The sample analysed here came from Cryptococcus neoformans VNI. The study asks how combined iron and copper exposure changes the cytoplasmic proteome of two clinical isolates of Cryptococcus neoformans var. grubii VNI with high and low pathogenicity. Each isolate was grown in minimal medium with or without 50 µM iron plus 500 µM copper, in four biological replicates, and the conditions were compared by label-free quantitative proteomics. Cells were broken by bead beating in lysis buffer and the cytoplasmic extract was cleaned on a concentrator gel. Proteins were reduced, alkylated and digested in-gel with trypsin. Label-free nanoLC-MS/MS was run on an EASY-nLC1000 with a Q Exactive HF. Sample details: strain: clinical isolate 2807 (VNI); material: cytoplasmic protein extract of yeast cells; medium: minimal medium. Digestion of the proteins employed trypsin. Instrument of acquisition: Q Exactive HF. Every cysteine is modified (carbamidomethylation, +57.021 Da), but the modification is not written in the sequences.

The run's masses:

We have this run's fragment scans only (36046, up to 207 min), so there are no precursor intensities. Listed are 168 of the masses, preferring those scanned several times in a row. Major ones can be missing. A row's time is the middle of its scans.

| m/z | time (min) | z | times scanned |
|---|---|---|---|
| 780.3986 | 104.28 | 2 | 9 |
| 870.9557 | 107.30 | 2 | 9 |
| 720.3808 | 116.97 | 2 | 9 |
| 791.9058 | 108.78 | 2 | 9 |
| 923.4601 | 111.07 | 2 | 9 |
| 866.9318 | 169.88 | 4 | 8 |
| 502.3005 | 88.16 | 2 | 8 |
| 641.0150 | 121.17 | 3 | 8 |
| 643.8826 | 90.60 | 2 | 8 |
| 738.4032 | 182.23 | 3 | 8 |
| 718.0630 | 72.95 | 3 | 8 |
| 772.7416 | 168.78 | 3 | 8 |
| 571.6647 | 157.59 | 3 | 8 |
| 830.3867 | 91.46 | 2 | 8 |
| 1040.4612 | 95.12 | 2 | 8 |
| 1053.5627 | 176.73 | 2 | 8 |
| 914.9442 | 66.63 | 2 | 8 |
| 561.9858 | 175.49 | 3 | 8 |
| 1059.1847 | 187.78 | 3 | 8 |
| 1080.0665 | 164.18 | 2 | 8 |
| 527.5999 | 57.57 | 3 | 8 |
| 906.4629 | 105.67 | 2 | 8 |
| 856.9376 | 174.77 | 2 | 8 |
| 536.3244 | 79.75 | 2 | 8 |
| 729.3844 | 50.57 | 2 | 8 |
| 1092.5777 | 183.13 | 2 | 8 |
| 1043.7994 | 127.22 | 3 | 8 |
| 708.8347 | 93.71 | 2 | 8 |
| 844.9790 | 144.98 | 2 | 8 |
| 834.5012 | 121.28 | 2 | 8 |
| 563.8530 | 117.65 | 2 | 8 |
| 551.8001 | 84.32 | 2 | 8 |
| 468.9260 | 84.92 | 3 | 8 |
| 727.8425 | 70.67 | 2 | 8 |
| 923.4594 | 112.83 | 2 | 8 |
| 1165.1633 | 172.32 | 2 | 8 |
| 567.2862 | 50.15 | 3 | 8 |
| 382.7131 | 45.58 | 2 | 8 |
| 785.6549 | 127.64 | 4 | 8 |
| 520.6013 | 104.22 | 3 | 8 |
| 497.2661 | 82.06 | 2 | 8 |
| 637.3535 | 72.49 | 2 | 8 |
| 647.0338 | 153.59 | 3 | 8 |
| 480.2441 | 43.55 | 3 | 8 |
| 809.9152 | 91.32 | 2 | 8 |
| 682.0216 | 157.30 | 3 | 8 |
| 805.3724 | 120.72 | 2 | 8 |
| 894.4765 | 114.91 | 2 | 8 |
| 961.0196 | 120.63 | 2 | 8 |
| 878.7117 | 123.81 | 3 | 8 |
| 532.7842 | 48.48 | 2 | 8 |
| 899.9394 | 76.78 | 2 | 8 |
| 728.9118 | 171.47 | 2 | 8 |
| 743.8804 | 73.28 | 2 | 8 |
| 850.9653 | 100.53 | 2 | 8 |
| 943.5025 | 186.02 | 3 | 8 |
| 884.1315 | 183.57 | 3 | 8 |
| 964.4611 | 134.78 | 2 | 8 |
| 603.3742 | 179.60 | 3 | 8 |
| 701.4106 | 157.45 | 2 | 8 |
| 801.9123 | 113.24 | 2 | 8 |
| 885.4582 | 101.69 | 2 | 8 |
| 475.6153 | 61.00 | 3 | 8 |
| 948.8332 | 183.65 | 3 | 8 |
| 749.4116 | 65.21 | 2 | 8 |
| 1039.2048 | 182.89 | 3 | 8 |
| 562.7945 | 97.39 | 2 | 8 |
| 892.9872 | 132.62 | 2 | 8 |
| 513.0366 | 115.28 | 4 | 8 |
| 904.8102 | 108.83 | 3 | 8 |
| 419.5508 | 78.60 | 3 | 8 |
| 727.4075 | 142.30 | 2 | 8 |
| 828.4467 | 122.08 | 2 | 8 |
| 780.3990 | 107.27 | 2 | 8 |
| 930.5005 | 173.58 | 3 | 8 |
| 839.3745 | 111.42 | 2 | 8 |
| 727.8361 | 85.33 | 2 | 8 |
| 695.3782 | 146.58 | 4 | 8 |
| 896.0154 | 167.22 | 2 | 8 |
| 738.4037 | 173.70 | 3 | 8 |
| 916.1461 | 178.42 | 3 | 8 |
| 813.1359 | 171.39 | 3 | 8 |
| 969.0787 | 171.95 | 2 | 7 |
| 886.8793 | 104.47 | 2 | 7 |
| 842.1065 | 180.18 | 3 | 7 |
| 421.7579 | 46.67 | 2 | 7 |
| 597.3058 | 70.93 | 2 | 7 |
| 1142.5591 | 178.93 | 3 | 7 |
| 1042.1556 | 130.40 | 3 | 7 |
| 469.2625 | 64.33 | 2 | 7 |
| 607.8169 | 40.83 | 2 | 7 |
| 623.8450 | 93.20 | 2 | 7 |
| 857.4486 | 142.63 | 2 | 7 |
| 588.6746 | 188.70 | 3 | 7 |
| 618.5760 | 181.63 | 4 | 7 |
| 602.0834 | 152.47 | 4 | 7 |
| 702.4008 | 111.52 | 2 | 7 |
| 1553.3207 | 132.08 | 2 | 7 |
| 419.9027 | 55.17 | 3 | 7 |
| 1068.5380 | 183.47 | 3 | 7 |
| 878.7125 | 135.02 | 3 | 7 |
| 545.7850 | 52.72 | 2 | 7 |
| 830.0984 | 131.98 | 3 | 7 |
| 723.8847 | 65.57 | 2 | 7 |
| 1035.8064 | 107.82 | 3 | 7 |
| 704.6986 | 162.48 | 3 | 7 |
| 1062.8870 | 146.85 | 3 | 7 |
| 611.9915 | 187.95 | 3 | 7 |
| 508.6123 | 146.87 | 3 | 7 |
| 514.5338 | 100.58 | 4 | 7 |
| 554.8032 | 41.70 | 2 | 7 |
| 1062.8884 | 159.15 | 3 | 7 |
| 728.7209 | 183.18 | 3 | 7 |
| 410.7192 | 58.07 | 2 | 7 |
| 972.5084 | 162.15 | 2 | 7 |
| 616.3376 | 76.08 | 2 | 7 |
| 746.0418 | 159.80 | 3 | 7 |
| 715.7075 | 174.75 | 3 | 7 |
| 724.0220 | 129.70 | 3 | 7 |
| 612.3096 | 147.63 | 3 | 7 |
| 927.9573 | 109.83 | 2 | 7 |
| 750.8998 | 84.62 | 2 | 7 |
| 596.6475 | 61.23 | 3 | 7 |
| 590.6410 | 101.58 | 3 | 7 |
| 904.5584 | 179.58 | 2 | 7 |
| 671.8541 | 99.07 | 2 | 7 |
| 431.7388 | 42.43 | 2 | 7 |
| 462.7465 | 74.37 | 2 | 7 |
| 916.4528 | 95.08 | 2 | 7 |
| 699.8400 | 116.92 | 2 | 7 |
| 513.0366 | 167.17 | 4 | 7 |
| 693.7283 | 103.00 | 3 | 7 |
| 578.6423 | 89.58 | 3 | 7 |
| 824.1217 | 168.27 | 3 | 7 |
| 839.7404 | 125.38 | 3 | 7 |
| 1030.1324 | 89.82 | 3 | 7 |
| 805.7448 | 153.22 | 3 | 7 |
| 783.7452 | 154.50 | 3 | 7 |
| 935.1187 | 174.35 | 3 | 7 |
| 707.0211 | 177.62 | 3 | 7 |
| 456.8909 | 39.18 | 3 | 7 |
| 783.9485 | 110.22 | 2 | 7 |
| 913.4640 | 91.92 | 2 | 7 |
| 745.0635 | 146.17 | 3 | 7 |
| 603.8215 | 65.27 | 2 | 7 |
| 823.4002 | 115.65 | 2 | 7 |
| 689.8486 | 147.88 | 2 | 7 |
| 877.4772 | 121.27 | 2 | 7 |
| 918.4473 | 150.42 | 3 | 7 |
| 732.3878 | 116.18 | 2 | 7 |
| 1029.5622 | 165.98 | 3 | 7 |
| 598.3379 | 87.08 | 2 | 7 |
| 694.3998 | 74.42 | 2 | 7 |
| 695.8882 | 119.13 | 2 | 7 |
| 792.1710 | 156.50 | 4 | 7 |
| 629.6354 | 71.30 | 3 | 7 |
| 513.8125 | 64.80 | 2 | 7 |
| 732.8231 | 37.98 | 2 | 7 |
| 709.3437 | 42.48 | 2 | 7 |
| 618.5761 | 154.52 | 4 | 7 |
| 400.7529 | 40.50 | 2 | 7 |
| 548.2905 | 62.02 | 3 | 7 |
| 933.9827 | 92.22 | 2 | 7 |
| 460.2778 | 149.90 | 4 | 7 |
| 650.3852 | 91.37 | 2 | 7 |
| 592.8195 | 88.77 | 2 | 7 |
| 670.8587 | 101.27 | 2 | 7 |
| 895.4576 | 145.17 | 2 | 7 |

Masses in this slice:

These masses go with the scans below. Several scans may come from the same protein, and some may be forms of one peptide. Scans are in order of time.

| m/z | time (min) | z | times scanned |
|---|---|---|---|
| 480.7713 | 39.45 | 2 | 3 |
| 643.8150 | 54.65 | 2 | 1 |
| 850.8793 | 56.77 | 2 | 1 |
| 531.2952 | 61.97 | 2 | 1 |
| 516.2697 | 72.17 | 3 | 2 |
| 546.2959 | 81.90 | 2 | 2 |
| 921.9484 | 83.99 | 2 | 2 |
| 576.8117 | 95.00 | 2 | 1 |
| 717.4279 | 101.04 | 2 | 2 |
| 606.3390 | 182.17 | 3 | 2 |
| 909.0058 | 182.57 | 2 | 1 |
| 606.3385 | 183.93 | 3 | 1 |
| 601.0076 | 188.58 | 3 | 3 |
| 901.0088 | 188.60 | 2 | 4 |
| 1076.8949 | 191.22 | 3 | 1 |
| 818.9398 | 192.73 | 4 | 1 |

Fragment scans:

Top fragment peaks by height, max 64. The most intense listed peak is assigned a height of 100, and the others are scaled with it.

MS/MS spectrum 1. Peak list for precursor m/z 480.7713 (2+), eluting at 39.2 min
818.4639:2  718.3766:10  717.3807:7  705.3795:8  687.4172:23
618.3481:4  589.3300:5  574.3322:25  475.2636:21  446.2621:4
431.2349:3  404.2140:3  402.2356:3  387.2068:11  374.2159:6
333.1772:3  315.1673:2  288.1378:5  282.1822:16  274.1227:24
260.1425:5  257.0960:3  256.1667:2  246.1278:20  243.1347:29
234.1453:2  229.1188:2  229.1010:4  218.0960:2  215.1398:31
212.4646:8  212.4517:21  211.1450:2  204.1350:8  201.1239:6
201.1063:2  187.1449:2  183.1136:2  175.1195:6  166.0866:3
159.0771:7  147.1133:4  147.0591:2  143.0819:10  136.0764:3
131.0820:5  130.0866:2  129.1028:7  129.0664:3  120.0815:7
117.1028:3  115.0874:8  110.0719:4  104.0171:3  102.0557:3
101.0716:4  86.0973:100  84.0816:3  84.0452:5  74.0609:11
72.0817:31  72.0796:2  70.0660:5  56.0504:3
Assignment: AALSTIAEGK
Match confidence: very high, 99%
Could also be: none
What each peak is: 74.0609: imm. T; 84.0452: imm. E-H2O; 84.0816: imm. K-NH3; 86.0973: imm. L/I; 102.0557: imm. E; 115.0874: a2; 129.1028: y1-H2O; 130.0866: y1-NH3; 143.0819: b2; 147.1133: y1; 204.1350: y2; 256.1667: b3; 315.1673: y3-H2O; 333.1772: y3; 404.2140: y4; 618.3481: y6; 705.3795: y7; 818.4639: y8

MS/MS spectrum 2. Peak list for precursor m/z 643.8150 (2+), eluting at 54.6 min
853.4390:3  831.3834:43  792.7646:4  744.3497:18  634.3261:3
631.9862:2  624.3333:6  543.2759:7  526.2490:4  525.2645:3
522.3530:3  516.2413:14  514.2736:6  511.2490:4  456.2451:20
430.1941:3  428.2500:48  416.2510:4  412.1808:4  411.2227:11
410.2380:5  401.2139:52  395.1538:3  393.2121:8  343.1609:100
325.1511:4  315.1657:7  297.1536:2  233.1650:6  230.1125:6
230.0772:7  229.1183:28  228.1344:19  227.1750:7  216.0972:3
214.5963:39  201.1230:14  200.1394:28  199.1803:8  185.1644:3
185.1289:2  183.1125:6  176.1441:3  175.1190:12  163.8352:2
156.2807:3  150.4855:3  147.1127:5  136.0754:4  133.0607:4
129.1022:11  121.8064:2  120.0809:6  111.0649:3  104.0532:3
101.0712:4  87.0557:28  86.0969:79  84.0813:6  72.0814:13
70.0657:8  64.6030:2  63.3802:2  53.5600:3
Assignment: LDNISVEDPER
Match confidence: very high, 99%
Could also be: none
What each peak is: 70.0657: imm. P; 72.0814: imm. V; 86.0969: imm. L/I; 87.0557: imm. N; 175.1190: y1; 200.1394: internal NI-CO; 201.1230: a2; 228.1344: internal NI; 229.1183: b2; 230.0772: internal DN; 315.1657: a3; 325.1511: b3-H2O; 343.1609: b3; 401.2139: y3; 428.2500: a4; 430.1941: internal DNIS; 456.2451: b4; 516.2413: y4; 525.2645: b5-H2O; 526.2490: b5-NH3; 543.2759: b5; 624.3333: b6-H2O; 744.3497: y6; 831.3834: y7

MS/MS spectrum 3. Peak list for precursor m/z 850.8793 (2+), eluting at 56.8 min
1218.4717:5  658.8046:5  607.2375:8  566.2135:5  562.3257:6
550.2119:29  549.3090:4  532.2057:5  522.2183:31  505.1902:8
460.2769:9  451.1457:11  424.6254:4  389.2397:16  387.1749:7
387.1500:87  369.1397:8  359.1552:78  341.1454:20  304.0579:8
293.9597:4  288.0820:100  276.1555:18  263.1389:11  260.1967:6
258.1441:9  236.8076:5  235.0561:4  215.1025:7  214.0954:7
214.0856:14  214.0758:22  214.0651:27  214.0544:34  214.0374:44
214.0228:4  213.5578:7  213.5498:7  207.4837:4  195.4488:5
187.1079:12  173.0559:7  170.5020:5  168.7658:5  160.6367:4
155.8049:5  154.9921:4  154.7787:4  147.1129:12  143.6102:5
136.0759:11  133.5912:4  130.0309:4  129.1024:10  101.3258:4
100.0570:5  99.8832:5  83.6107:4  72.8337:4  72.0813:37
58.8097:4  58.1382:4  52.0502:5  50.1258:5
Assignment: GDDVYGEDTSTTALEK
Match confidence: very high, 99%
Could also be: none
What each peak is: 72.0813: imm. V; 129.1024: y1-H2O; 136.0759: imm. Y; 147.1129: y1; 173.0559: b2; 187.1079: internal DV-CO; 215.1025: internal DV; 258.1441: y2-H2O; 263.1389: internal VY; 276.1555: y2; 288.0820: b3; 359.1552: a4; 369.1397: b4-H2O; 387.1500: b4; 389.2397: y3; 460.2769: y4; 522.2183: a5; 532.2057: b5-H2O; 550.2119: b5; 607.2375: b6

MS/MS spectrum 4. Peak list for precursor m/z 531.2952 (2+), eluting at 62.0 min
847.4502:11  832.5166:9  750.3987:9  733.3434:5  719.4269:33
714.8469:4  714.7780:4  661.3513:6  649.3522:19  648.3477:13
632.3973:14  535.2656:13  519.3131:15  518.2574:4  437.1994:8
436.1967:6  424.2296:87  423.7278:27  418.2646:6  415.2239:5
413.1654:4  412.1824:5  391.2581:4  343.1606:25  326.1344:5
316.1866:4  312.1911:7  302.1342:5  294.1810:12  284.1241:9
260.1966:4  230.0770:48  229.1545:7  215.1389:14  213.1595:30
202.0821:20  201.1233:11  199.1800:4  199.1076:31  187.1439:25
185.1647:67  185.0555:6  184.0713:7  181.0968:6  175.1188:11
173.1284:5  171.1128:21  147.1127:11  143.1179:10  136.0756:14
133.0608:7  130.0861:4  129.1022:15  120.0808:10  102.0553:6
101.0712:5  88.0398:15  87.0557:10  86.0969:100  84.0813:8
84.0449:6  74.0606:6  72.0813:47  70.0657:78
Assignment: NDLSITGTLK
Match confidence: very high, 99%
Could also be: none
What each peak is: 74.0606: imm. T; 84.0813: imm. K-NH3; 86.0969: imm. L/I; 87.0557: a1; 88.0398: imm. D; 129.1022: y1-H2O; 130.0861: y1-NH3; 147.1127: y1; 202.0821: a2; 230.0770: b2; 260.1966: y2; 326.1344: b3-NH3; 343.1606: b3; 412.1824: b4-H2O; 413.1654: b4-NH3; 418.2646: y4; 519.3131: y5; 632.3973: y6; 719.4269: y7; 832.5166: y8

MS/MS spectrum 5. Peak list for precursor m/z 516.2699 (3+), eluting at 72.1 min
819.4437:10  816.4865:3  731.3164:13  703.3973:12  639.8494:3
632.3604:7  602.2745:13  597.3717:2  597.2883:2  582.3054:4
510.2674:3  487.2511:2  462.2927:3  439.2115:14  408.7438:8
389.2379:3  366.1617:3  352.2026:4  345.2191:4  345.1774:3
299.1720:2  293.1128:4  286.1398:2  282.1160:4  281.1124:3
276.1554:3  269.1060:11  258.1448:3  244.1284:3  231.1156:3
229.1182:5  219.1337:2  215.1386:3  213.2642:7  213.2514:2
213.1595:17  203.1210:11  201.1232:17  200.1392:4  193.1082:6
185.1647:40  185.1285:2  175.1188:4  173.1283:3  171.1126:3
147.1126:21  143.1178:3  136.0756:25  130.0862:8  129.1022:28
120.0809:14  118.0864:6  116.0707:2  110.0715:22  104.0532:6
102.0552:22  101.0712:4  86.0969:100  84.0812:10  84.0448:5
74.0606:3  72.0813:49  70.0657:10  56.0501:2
Assignment: HMGLYELADKIEK
Match confidence: very high, 99%
Could also be: none
What each peak is: 74.0606: y1++; 84.0448: imm. E-H2O; 84.0812: imm. K-NH3; 86.0969: imm. L/I; 102.0552: imm. E; 104.0532: imm. M; 110.0715: imm. H; 129.1022: y1-H2O; 130.0862: y1-NH3; 136.0756: imm. Y; 143.1178: internal GL-CO; 147.1126: y1; 171.1126: internal GL; 185.1285: internal LA; 244.1284: internal DK; 258.1448: y2-H2O; 269.1060: b2; 276.1554: y2; 293.1128: internal YE; 352.2026: y6++; 366.1617: b6++; 389.2379: y3; 408.7438: y7++; 439.2115: b4; 510.2674: p-H2O+++; 602.2745: b5; 632.3604: y5; 639.8494: y11++; 703.3973: y6; 731.3164: b6; 816.4865: y7

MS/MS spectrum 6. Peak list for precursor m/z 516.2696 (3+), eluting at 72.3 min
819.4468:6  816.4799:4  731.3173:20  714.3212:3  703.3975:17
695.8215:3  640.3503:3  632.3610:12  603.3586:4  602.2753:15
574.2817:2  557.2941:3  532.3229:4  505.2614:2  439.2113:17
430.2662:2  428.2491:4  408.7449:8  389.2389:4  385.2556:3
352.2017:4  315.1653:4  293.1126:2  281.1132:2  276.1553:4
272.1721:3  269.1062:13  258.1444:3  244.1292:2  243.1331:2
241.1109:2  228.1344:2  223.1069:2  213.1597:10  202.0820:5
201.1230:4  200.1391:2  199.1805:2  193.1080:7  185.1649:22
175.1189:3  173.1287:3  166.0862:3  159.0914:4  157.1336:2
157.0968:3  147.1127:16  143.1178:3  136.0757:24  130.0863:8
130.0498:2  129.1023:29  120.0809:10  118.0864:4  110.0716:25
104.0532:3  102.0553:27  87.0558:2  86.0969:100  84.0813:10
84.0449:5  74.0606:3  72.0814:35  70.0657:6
Same precursor as scan 5 and at about the same time. The peaks in common include scan 5's y1++, y2, y3, y5, y6, y6++, y7 and y7++.
Assignment: HMGLYELADKIEK
Match confidence: very high, 99%
Could also be: none
What each peak is: 74.0606: y1++; 84.0449: imm. E-H2O; 84.0813: imm. K-NH3; 86.0969: imm. L/I; 102.0553: imm. E; 104.0532: imm. M; 110.0716: imm. H; 129.1023: y1-H2O; 130.0863: y1-NH3; 136.0757: imm. Y; 147.1127: y1; 241.1109: a2; 243.1331: internal EL; 244.1292: internal DK; 258.1444: y2-H2O; 269.1062: b2; 276.1553: y2; 293.1126: internal YE; 315.1653: internal ADK; 352.2017: y6++; 389.2389: y3; 408.7449: y7++; 428.2491: internal LADK; 439.2113: b4; 574.2817: a5; 602.2753: b5; 632.3610: y5; 703.3975: y6; 731.3173: b6; 816.4799: y7

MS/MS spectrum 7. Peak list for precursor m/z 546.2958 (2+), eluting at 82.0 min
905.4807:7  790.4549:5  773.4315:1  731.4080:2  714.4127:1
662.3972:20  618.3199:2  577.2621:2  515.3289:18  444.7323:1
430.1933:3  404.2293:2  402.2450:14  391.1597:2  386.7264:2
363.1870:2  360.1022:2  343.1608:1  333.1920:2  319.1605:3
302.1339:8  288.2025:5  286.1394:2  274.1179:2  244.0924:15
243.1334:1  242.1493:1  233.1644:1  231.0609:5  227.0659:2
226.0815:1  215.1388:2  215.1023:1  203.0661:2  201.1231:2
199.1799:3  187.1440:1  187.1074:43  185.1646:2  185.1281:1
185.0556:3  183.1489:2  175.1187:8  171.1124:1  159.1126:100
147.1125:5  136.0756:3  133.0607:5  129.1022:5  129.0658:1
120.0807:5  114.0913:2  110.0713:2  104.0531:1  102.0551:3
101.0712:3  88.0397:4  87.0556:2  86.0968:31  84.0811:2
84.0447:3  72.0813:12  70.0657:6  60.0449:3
Assignment: SVDQFLNIR
Match confidence: very high, 99%
Could also be: none
What each peak is: 60.0449: a1; 72.0813: imm. V; 84.0447: imm. Q-NH3; 86.0968: imm. L/I; 87.0556: imm. N; 88.0397: imm. D; 101.0712: imm. Q; 120.0807: imm. F; 159.1126: a2; 175.1187: y1; 187.1074: b2; 215.1023: internal VD; 244.0924: internal DQ; 288.2025: y2; 302.1339: b3; 343.1608: internal VDQ; 391.1597: internal DQF; 402.2450: y3; 430.1933: b4; 444.7323: y7-NH3++; 515.3289: y4; 577.2621: b5; 662.3972: y5; 773.4315: y6-NH3; 790.4549: y6; 905.4807: y7
Likely also present: DDELDVAWK [z=2] - 147.1125: y1; 231.0609: b2; 333.1920: y2; 360.1022: b3; 404.2293: y3; 618.3199: y5; 731.4080: y6

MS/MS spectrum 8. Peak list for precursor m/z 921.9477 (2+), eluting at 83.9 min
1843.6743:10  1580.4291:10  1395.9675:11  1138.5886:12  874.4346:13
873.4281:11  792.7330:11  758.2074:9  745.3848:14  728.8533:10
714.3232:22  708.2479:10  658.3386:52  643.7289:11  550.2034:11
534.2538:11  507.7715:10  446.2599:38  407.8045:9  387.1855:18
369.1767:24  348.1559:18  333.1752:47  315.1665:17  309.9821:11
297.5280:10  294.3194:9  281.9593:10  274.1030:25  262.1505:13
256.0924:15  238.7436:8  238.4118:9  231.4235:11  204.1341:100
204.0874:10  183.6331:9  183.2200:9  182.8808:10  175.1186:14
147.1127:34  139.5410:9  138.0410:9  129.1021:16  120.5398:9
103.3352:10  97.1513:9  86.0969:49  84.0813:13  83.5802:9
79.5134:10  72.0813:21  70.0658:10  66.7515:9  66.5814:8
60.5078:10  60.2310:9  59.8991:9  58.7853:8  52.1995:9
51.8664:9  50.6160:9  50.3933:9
Assignment: DASIFEAVHGSAPDIEGK
Match confidence: very high, 99%
Could also be: none
What each peak is: 70.0658: imm. P; 72.0813: imm. V; 84.0813: imm. K-NH3; 86.0969: imm. L/I; 129.1021: y1-H2O; 147.1127: y1; 204.1341: y2; 256.0924: b3-H2O; 274.1030: b3; 315.1665: y3-H2O; 333.1752: y3; 348.1559: internal FEA; 369.1767: b4-H2O; 387.1855: b4; 446.2599: y4; 534.2538: b5; 658.3386: y6; 728.8533: y14++; 873.4281: y9

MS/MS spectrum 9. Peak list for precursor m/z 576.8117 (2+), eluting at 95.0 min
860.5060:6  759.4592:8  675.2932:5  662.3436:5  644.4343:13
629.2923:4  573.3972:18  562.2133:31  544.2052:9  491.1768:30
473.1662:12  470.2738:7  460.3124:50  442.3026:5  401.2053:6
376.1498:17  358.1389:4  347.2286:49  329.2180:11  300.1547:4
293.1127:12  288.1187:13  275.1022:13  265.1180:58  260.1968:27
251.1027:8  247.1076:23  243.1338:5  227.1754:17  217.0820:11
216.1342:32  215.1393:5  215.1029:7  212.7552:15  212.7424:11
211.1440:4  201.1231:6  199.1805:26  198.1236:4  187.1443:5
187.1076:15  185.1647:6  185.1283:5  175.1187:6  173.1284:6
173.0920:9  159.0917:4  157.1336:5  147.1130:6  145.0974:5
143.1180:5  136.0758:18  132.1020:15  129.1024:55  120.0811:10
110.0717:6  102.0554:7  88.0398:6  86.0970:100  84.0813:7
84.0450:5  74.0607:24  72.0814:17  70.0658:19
Assignment: EYTDAILSKL
Match confidence: very high, 99%
Could also be: none
What each peak is: 74.0607: imm. T; 84.0450: imm. E-H2O; 84.0813: imm. K-NH3; 86.0970: imm. L/I; 88.0398: imm. D; 102.0554: a1; 132.1020: y1; 136.0758: imm. Y; 157.1336: internal AI-CO; 173.1284: internal LS-CO; 185.1283: internal AI; 198.1236: internal SK-H2O; 199.1805: internal IL-CO; 201.1231: internal LS; 216.1342: internal SK; 217.0820: internal TD; 227.1754: internal IL; 260.1968: y2; 265.1180: a2; 275.1022: b2-H2O; 288.1187: internal TDA; 293.1127: b2; 300.1547: internal DAI; 329.2180: y3-H2O; 347.2286: y3; 376.1498: b3-H2O; 401.2053: internal TDAI; 442.3026: y4-H2O; 460.3124: y4; 491.1768: b4-H2O; 562.2133: b5-H2O; 573.3972: y5; 644.4343: y6; 675.2932: b6-H2O; 759.4592: y7; 860.5060: y8

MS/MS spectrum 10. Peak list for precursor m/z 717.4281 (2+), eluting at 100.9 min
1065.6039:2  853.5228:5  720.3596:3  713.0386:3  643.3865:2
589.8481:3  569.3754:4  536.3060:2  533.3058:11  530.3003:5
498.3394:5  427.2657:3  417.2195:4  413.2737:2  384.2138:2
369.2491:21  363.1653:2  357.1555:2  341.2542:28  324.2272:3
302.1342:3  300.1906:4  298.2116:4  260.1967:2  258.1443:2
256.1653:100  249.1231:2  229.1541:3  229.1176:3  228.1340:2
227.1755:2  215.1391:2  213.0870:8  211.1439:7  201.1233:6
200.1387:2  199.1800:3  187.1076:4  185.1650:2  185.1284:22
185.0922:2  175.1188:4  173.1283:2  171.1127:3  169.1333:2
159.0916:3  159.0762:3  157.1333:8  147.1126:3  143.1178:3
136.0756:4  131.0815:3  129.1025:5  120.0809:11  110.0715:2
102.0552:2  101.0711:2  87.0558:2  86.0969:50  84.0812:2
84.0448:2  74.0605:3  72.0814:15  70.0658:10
Assignment: LAALPDPIIIGGQR
Match confidence: very high, 99%
Could also be: none
What each peak is: 70.0658: imm. P; 84.0448: imm. Q-NH3; 86.0969: imm. L/I; 101.0711: imm. Q; 143.1178: internal IG-CO; 157.1333: a2; 171.1127: internal IG; 175.1188: y1; 185.0922: internal PD-CO; 185.1284: b2; 199.1800: internal II-CO; 211.1439: internal LP; 213.0870: internal PD; 227.1755: internal II; 228.1340: internal IGG; 256.1653: b3; 324.2272: internal PII; 341.2542: a4; 369.2491: b4; 417.2195: y4; 427.2657: y8++; 530.3003: y5; 533.3058: y10++; 536.3060: internal PDPII; 589.8481: y11++; 643.3865: y6; 853.5228: y8; 1065.6039: y10

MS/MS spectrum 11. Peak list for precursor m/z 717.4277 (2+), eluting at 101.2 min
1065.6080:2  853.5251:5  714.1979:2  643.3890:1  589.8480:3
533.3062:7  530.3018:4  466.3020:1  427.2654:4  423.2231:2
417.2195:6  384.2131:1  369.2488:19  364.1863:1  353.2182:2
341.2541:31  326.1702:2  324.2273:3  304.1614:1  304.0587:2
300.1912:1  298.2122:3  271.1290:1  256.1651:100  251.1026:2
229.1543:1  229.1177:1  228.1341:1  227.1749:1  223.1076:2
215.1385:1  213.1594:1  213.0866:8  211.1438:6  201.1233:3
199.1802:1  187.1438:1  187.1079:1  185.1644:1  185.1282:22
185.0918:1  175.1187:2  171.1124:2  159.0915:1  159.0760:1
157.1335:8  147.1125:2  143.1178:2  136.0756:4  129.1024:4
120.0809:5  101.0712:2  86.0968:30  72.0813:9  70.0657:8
Same precursor as scan 10 and at about the same time. Shared peaks include that scan's y4, y5, y6, y8, y8++, y10, y10++ and y11++.
Assignment: LAALPDPIIIGGQR
Match confidence: very high, 99%
Could also be: none
What each peak is: 70.0657: imm. P; 86.0968: imm. L/I; 101.0712: imm. Q; 143.1178: internal IG-CO; 157.1335: a2; 171.1124: internal IG; 175.1187: y1; 185.0918: internal PD-CO; 185.1282: b2; 199.1802: internal II-CO; 211.1438: internal LP; 213.0866: internal PD; 227.1749: internal II; 228.1341: internal IGG; 256.1651: b3; 324.2273: internal PII; 326.1702: internal LPD; 341.2541: a4; 353.2182: internal AALP; 369.2488: b4; 417.2195: y4; 423.2231: internal LPDP; 427.2654: y8++; 466.3020: b5; 530.3018: y5; 533.3062: y10++; 589.8480: y11++; 643.3890: y6; 853.5251: y8; 1065.6080: y10

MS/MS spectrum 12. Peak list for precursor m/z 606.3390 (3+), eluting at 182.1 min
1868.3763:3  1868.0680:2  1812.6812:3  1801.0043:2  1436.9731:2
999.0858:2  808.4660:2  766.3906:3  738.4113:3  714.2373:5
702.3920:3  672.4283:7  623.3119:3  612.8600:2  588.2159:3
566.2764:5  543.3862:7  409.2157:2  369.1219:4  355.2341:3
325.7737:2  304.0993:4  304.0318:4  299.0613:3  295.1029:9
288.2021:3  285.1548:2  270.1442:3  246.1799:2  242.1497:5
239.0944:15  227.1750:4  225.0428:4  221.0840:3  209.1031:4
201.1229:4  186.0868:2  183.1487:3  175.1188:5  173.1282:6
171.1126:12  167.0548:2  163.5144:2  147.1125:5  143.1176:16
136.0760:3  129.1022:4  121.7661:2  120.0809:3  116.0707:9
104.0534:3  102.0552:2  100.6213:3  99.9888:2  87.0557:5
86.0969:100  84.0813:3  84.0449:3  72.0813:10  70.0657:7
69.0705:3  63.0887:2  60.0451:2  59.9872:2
Assignment: GLANPTALLLSSLMM(+15.99)LR
Match confidence: low, 45%
Could also be: GLANPTALLLSSLM(+15.99)MLR - low, 45%
What each peak is, assuming the first: 60.0451: imm. S; 70.0657: imm. P; 86.0969: imm. L/I; 87.0557: imm. N; 104.0534: imm. M; 143.1176: a2; 171.1126: b2; 173.1282: internal LS-CO; 175.1188: y1; 186.0868: internal AN; 201.1229: internal LS; 227.1750: internal LL; 242.1497: b3; 270.1442: internal PTA; 288.2021: y2; 566.2764: y4; 702.3920: y6-CH4SO; 738.4113: b8; 766.3906: y6

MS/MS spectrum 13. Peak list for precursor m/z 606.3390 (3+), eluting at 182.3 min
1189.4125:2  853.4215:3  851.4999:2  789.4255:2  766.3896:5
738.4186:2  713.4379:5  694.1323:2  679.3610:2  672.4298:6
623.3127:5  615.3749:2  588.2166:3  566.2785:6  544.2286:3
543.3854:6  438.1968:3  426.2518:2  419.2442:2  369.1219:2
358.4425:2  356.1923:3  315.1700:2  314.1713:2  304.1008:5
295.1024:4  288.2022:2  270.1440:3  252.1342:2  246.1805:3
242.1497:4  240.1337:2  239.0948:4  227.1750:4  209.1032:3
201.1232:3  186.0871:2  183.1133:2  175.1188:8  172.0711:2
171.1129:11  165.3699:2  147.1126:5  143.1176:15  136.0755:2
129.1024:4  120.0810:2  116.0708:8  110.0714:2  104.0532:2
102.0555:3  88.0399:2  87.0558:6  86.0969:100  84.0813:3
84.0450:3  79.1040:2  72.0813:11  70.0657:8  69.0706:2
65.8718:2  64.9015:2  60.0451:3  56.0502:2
Assignment: GLANPTALLLSSLM(+15.99)MLR
Match confidence: high, 90%
Could also be: GLANPTALLLSSLMM(+15.99)LR - very low, 5%
What each peak is, assuming the first: 60.0451: imm. S; 70.0657: imm. P; 86.0969: imm. L/I; 87.0558: imm. N; 104.0532: imm. M; 143.1176: a2; 171.1129: b2; 175.1188: y1; 183.1133: internal LS-H2O; 186.0871: internal AN; 201.1232: internal LS; 227.1750: internal LL; 242.1497: b3; 252.1342: internal PTA-H2O; 270.1440: internal PTA; 288.2022: y2; 356.1923: b4; 419.2442: y3; 566.2785: y4; 679.3610: y5; 738.4186: b8; 766.3896: y6; 789.4255: y7-CH4SO; 851.4999: b9; 853.4215: y7

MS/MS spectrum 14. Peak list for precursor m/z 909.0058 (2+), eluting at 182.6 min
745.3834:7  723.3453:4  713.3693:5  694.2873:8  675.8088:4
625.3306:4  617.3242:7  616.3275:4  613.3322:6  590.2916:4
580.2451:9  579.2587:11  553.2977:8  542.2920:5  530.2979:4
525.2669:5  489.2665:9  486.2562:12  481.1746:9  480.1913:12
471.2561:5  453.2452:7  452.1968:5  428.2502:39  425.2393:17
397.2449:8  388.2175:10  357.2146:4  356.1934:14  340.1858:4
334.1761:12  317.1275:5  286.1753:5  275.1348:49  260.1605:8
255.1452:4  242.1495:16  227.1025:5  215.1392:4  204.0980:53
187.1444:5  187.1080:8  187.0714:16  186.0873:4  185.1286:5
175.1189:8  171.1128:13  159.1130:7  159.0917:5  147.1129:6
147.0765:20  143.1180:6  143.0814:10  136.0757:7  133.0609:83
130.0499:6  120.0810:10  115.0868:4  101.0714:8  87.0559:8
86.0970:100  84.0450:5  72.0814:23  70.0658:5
Assignment: GLANPTALLLSSLM(+15.99)MLR
Match confidence: low, 50%
Could also be: GLANPTALLLSSLMM(+15.99)LR - low, 40%
What each peak is, assuming the first: 70.0658: imm. P; 86.0970: imm. L/I; 87.0559: imm. N; 143.1180: a2; 171.1128: b2; 175.1189: y1; 242.1495: b3; 286.1753: internal TAL; 356.1934: b4; 453.2452: b5; 625.3306: b7

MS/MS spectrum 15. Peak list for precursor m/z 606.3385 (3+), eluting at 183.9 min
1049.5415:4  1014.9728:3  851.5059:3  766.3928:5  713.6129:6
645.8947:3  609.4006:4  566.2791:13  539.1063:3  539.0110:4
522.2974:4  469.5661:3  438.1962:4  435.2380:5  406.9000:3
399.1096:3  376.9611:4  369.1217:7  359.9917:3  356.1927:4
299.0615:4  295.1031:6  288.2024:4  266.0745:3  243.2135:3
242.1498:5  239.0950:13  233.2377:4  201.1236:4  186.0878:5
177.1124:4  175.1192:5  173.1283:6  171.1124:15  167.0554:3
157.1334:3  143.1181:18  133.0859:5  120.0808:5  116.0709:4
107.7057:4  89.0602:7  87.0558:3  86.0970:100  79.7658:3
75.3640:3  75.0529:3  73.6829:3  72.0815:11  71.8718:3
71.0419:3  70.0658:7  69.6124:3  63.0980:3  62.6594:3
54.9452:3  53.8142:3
Same precursor as scan 13, but 2 min later. A modification may sit on another residue here, which would move the fragments between the two sites. The peaks in common include scan 13's b2, b3, b4, b9, y1, y2, y4 and y6.
Assignment: GLANPTALLLSSLMM(+15.99)LR
Match confidence: high, 95%
Could also be: none
What each peak is: 70.0658: imm. P; 86.0970: imm. L/I; 87.0558: imm. N; 143.1181: a2; 171.1124: b2; 173.1283: internal LS-CO; 175.1192: y1; 186.0878: internal AN; 201.1236: internal LS; 242.1498: b3; 288.2024: y2; 356.1927: b4; 435.2380: y3; 566.2791: y4; 609.4006: internal PTALLL; 766.3928: y6; 851.5059: b9

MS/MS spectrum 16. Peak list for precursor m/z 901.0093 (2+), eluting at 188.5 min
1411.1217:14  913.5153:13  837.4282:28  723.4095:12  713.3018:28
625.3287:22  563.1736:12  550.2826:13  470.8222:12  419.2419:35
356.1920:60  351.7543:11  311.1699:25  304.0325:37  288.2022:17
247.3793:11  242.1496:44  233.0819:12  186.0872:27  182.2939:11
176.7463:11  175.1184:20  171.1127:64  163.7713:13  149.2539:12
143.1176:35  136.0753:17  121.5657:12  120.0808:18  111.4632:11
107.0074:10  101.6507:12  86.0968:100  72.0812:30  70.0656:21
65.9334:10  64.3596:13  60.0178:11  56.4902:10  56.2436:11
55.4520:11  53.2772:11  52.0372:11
Relative to scan 15, this peptide measures about 15.99 Da lighter. Recurring here: scan 15's b2, b3, b4, y1 and y2. Shifted by that mass: scan 15's y3 to 419.2419, y4 to 550.2826.
Assignment: GLANPTALLLSSLMMLR
Match confidence: very high, 99%
Could also be: none
What each peak is: 70.0656: imm. P; 86.0968: imm. L/I; 143.1176: a2; 171.1127: b2; 175.1184: y1; 186.0872: internal AN; 242.1496: b3; 288.2022: y2; 356.1920: b4; 419.2419: y3; 550.2826: y4; 625.3287: b7; 723.4095: y13++; 837.4282: y7

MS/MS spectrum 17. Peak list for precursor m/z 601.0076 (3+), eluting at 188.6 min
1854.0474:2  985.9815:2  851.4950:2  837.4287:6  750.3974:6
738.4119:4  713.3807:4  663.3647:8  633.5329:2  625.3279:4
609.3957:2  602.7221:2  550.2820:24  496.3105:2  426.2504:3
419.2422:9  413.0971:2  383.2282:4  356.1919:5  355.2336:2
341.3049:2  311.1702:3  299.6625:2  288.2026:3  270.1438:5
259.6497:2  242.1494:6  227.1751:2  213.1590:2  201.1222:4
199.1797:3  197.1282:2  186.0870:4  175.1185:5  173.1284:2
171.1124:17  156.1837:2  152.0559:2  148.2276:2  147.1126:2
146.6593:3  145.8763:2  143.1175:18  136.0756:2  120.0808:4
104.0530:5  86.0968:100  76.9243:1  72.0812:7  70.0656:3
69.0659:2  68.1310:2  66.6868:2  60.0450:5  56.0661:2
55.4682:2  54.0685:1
The same neutral mass as scan 16, in a different charge state and at about the same time. The peaks in common include that scan's b3, b4, b7, y1, y2, y3, y4 and y7.
Assignment: GLANPTALLLSSLMMLR
Match confidence: very high, 99%
Could also be: none
What each peak is: 60.0450: imm. S; 70.0656: imm. P; 86.0968: imm. L/I; 104.0530: imm. M; 143.1175: a2; 171.1124: b2; 173.1284: internal LS-CO; 175.1185: y1; 186.0870: internal AN; 199.1797: internal LL-CO; 201.1222: internal LS; 227.1751: internal LL; 242.1494: b3; 270.1438: internal PTA; 288.2026: y2; 356.1919: b4; 383.2282: internal PTAL; 419.2422: y3; 496.3105: internal PTALL; 550.2820: y4; 609.3957: internal PTALLL; 625.3279: b7; 663.3647: y5; 738.4119: b8; 750.3974: y6; 837.4287: y7; 851.4950: b9

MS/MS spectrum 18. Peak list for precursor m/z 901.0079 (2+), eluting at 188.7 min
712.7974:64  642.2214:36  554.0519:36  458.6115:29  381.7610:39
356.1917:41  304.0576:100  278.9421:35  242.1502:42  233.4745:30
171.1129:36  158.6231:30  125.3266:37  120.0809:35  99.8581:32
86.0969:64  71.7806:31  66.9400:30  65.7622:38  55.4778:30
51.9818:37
The same neutral mass as scan 17, in a different charge state and at about the same time. Recurring here: that scan's b2, b3 and b4.
Assignment: GLANPTALLLSSLMMLR
Match confidence: low, 60%
Could also be: none
What each peak is: 86.0969: imm. L/I; 171.1129: b2; 242.1502: b3; 356.1917: b4

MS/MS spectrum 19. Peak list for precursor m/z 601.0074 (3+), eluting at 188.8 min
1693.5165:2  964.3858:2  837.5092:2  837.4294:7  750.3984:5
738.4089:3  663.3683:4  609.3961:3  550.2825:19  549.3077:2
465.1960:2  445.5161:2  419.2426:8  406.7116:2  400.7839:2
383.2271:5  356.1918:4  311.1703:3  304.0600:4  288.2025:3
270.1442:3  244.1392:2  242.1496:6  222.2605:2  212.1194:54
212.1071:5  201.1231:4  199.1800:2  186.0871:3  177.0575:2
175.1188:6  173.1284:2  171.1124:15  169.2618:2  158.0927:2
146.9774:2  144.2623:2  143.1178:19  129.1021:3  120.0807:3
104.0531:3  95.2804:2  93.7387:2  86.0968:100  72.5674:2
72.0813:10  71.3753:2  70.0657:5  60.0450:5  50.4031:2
Same precursor as scan 17 and at about the same time. Recurring here: scan 17's b8, y1, y2, y3, y4, y5, y6 and y7.
Assignment: GLANPTALLLSSLMMLR
Match confidence: very high, 99%
Could also be: none
What each peak is: 60.0450: imm. S; 70.0657: imm. P; 86.0968: imm. L/I; 104.0531: imm. M; 143.1178: a2; 158.0927: y1-NH3; 171.1124: b2; 173.1284: internal LS-CO; 175.1188: y1; 186.0871: internal AN; 201.1231: internal LS; 242.1496: b3; 270.1442: internal PTA; 288.2025: y2; 356.1918: b4; 383.2271: internal PTAL; 419.2426: y3; 550.2825: y4; 609.3961: internal PTALLL; 663.3683: y5; 738.4089: b8; 750.3984: y6; 837.4294: y7

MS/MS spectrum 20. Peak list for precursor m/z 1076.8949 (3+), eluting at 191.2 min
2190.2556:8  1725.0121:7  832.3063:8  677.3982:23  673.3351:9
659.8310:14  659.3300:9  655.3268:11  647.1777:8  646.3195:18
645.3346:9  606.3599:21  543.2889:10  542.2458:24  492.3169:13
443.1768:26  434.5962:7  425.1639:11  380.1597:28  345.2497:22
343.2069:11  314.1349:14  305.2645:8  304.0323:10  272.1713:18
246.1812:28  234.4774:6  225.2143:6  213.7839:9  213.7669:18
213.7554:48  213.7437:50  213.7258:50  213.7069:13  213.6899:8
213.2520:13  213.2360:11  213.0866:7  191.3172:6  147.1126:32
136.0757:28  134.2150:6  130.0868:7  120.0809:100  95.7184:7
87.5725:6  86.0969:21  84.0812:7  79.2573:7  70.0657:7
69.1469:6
Assignment: unidentified

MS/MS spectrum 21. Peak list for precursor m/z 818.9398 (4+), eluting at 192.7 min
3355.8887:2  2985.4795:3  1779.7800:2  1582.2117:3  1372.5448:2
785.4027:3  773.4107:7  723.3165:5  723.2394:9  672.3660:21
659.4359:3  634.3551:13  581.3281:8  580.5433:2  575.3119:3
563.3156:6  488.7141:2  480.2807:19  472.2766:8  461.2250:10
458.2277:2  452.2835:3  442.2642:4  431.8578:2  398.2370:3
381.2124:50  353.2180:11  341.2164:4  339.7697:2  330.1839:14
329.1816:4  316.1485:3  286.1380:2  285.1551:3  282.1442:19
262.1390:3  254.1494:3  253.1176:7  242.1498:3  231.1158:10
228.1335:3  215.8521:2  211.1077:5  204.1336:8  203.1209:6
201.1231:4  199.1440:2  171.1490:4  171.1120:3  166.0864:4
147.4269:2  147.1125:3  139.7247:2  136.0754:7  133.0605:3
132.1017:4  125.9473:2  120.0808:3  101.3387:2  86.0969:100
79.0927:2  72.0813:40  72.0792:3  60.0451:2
Assignment: VMVMPNLYGDILSDLSAGLIGGLGLTPSGNIGK
Match confidence: high, 90%
Could also be: none
What each peak is: 60.0451: imm. S; 72.0813: imm. V; 86.0969: imm. L/I; 136.0754: imm. Y; 147.1125: y1; 171.1120: internal GL; 201.1231: internal LS; 203.1209: a2; 204.1336: y2; 228.1335: internal NL; 231.1158: b2; 242.1498: internal AGL; 285.1551: internal GNI; 286.1380: internal GDI; 316.1485: internal LSD; 329.1816: internal LSAG; 330.1839: b3; 341.2164: internal GLIG; 461.2250: b4; 575.3119: y6; 672.3660: y7; 773.4107: y8; 785.4027: b7

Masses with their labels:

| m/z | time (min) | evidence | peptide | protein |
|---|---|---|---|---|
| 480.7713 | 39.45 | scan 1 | AALSTIAEGK | Isocitrate dehydrogenase [NAD] subunit 2, mitochondrial (J9VGW8) |
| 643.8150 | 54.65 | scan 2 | LDNISVEDPER | LSM complex subunit LSm2 (J9W1B7) |
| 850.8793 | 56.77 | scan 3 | GDDVYGEDTSTTALEK | Threonine aldolase (J9VK75) |
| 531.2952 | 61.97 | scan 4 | NDLSITGTLK | LSM complex subunit LSm2 (J9W1B7) |
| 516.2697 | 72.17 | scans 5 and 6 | HMGLYELADKIEK | Isocitrate dehydrogenase [NAD] subunit 2, mitochondrial (J9VGW8) |
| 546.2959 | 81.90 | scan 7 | SVDQFLNIR | LSM complex subunit LSm2 (J9W1B7) |
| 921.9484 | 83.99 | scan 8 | DASIFEAVHGSAPDIEGK | Isocitrate dehydrogenase [NAD] subunit 2, mitochondrial (J9VGW8) |
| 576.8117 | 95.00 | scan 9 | EYTDAILSKL | Isocitrate dehydrogenase [NAD] subunit 2, mitochondrial (J9VGW8) |
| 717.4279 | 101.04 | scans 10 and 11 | LAALPDPIIIGGQR | Threonine aldolase (J9VK75) |
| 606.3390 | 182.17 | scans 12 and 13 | GLANPTALLLSSLM(+15.99)MLR (site uncertain) | Isocitrate dehydrogenase [NAD] subunit 2, mitochondrial (J9VGW8) |
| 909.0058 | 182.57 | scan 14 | GLANPTALLLSSLM(+15.99)MLR (site uncertain) | Isocitrate dehydrogenase [NAD] subunit 2, mitochondrial (J9VGW8) |
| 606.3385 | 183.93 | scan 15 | GLANPTALLLSSLMM(+15.99)LR | Isocitrate dehydrogenase [NAD] subunit 2, mitochondrial (J9VGW8) |
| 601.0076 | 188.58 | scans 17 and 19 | GLANPTALLLSSLMMLR | Isocitrate dehydrogenase [NAD] subunit 2, mitochondrial (J9VGW8) |
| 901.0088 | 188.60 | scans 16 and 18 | GLANPTALLLSSLMMLR | Isocitrate dehydrogenase [NAD] subunit 2, mitochondrial (J9VGW8) |
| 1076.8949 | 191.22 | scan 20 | not assigned | - |
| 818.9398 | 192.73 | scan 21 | VMVMPNLYGDILSDLSAGLIGGLGLTPSGNIGK | Isocitrate dehydrogenase [NAD] subunit 2, mitochondrial (J9VGW8) |

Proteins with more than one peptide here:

- Scans 1, 5, 6, 8, 9, 12, 13, 14, 15, 16, 17, 19 and 21: 6 peptides of Isocitrate dehydrogenase [NAD] subunit 2, mitochondrial (CNAG_07363, J9VGW8). These scans cover residues 266-356 and 370-379 of its 379 residues. Scan 18 may belong here too.
- Scans 2, 4 and 7: 3 peptides of LSM complex subunit LSm2 (CNAG_01666, J9W1B7). These scans cover residues 21-50 of its 95 residues.
- Scans 3, 10 and 11: 2 peptides of Threonine aldolase (CNAG_02851, J9VK75). These scans cover residues 88-103 and 375-388 of its 458 residues.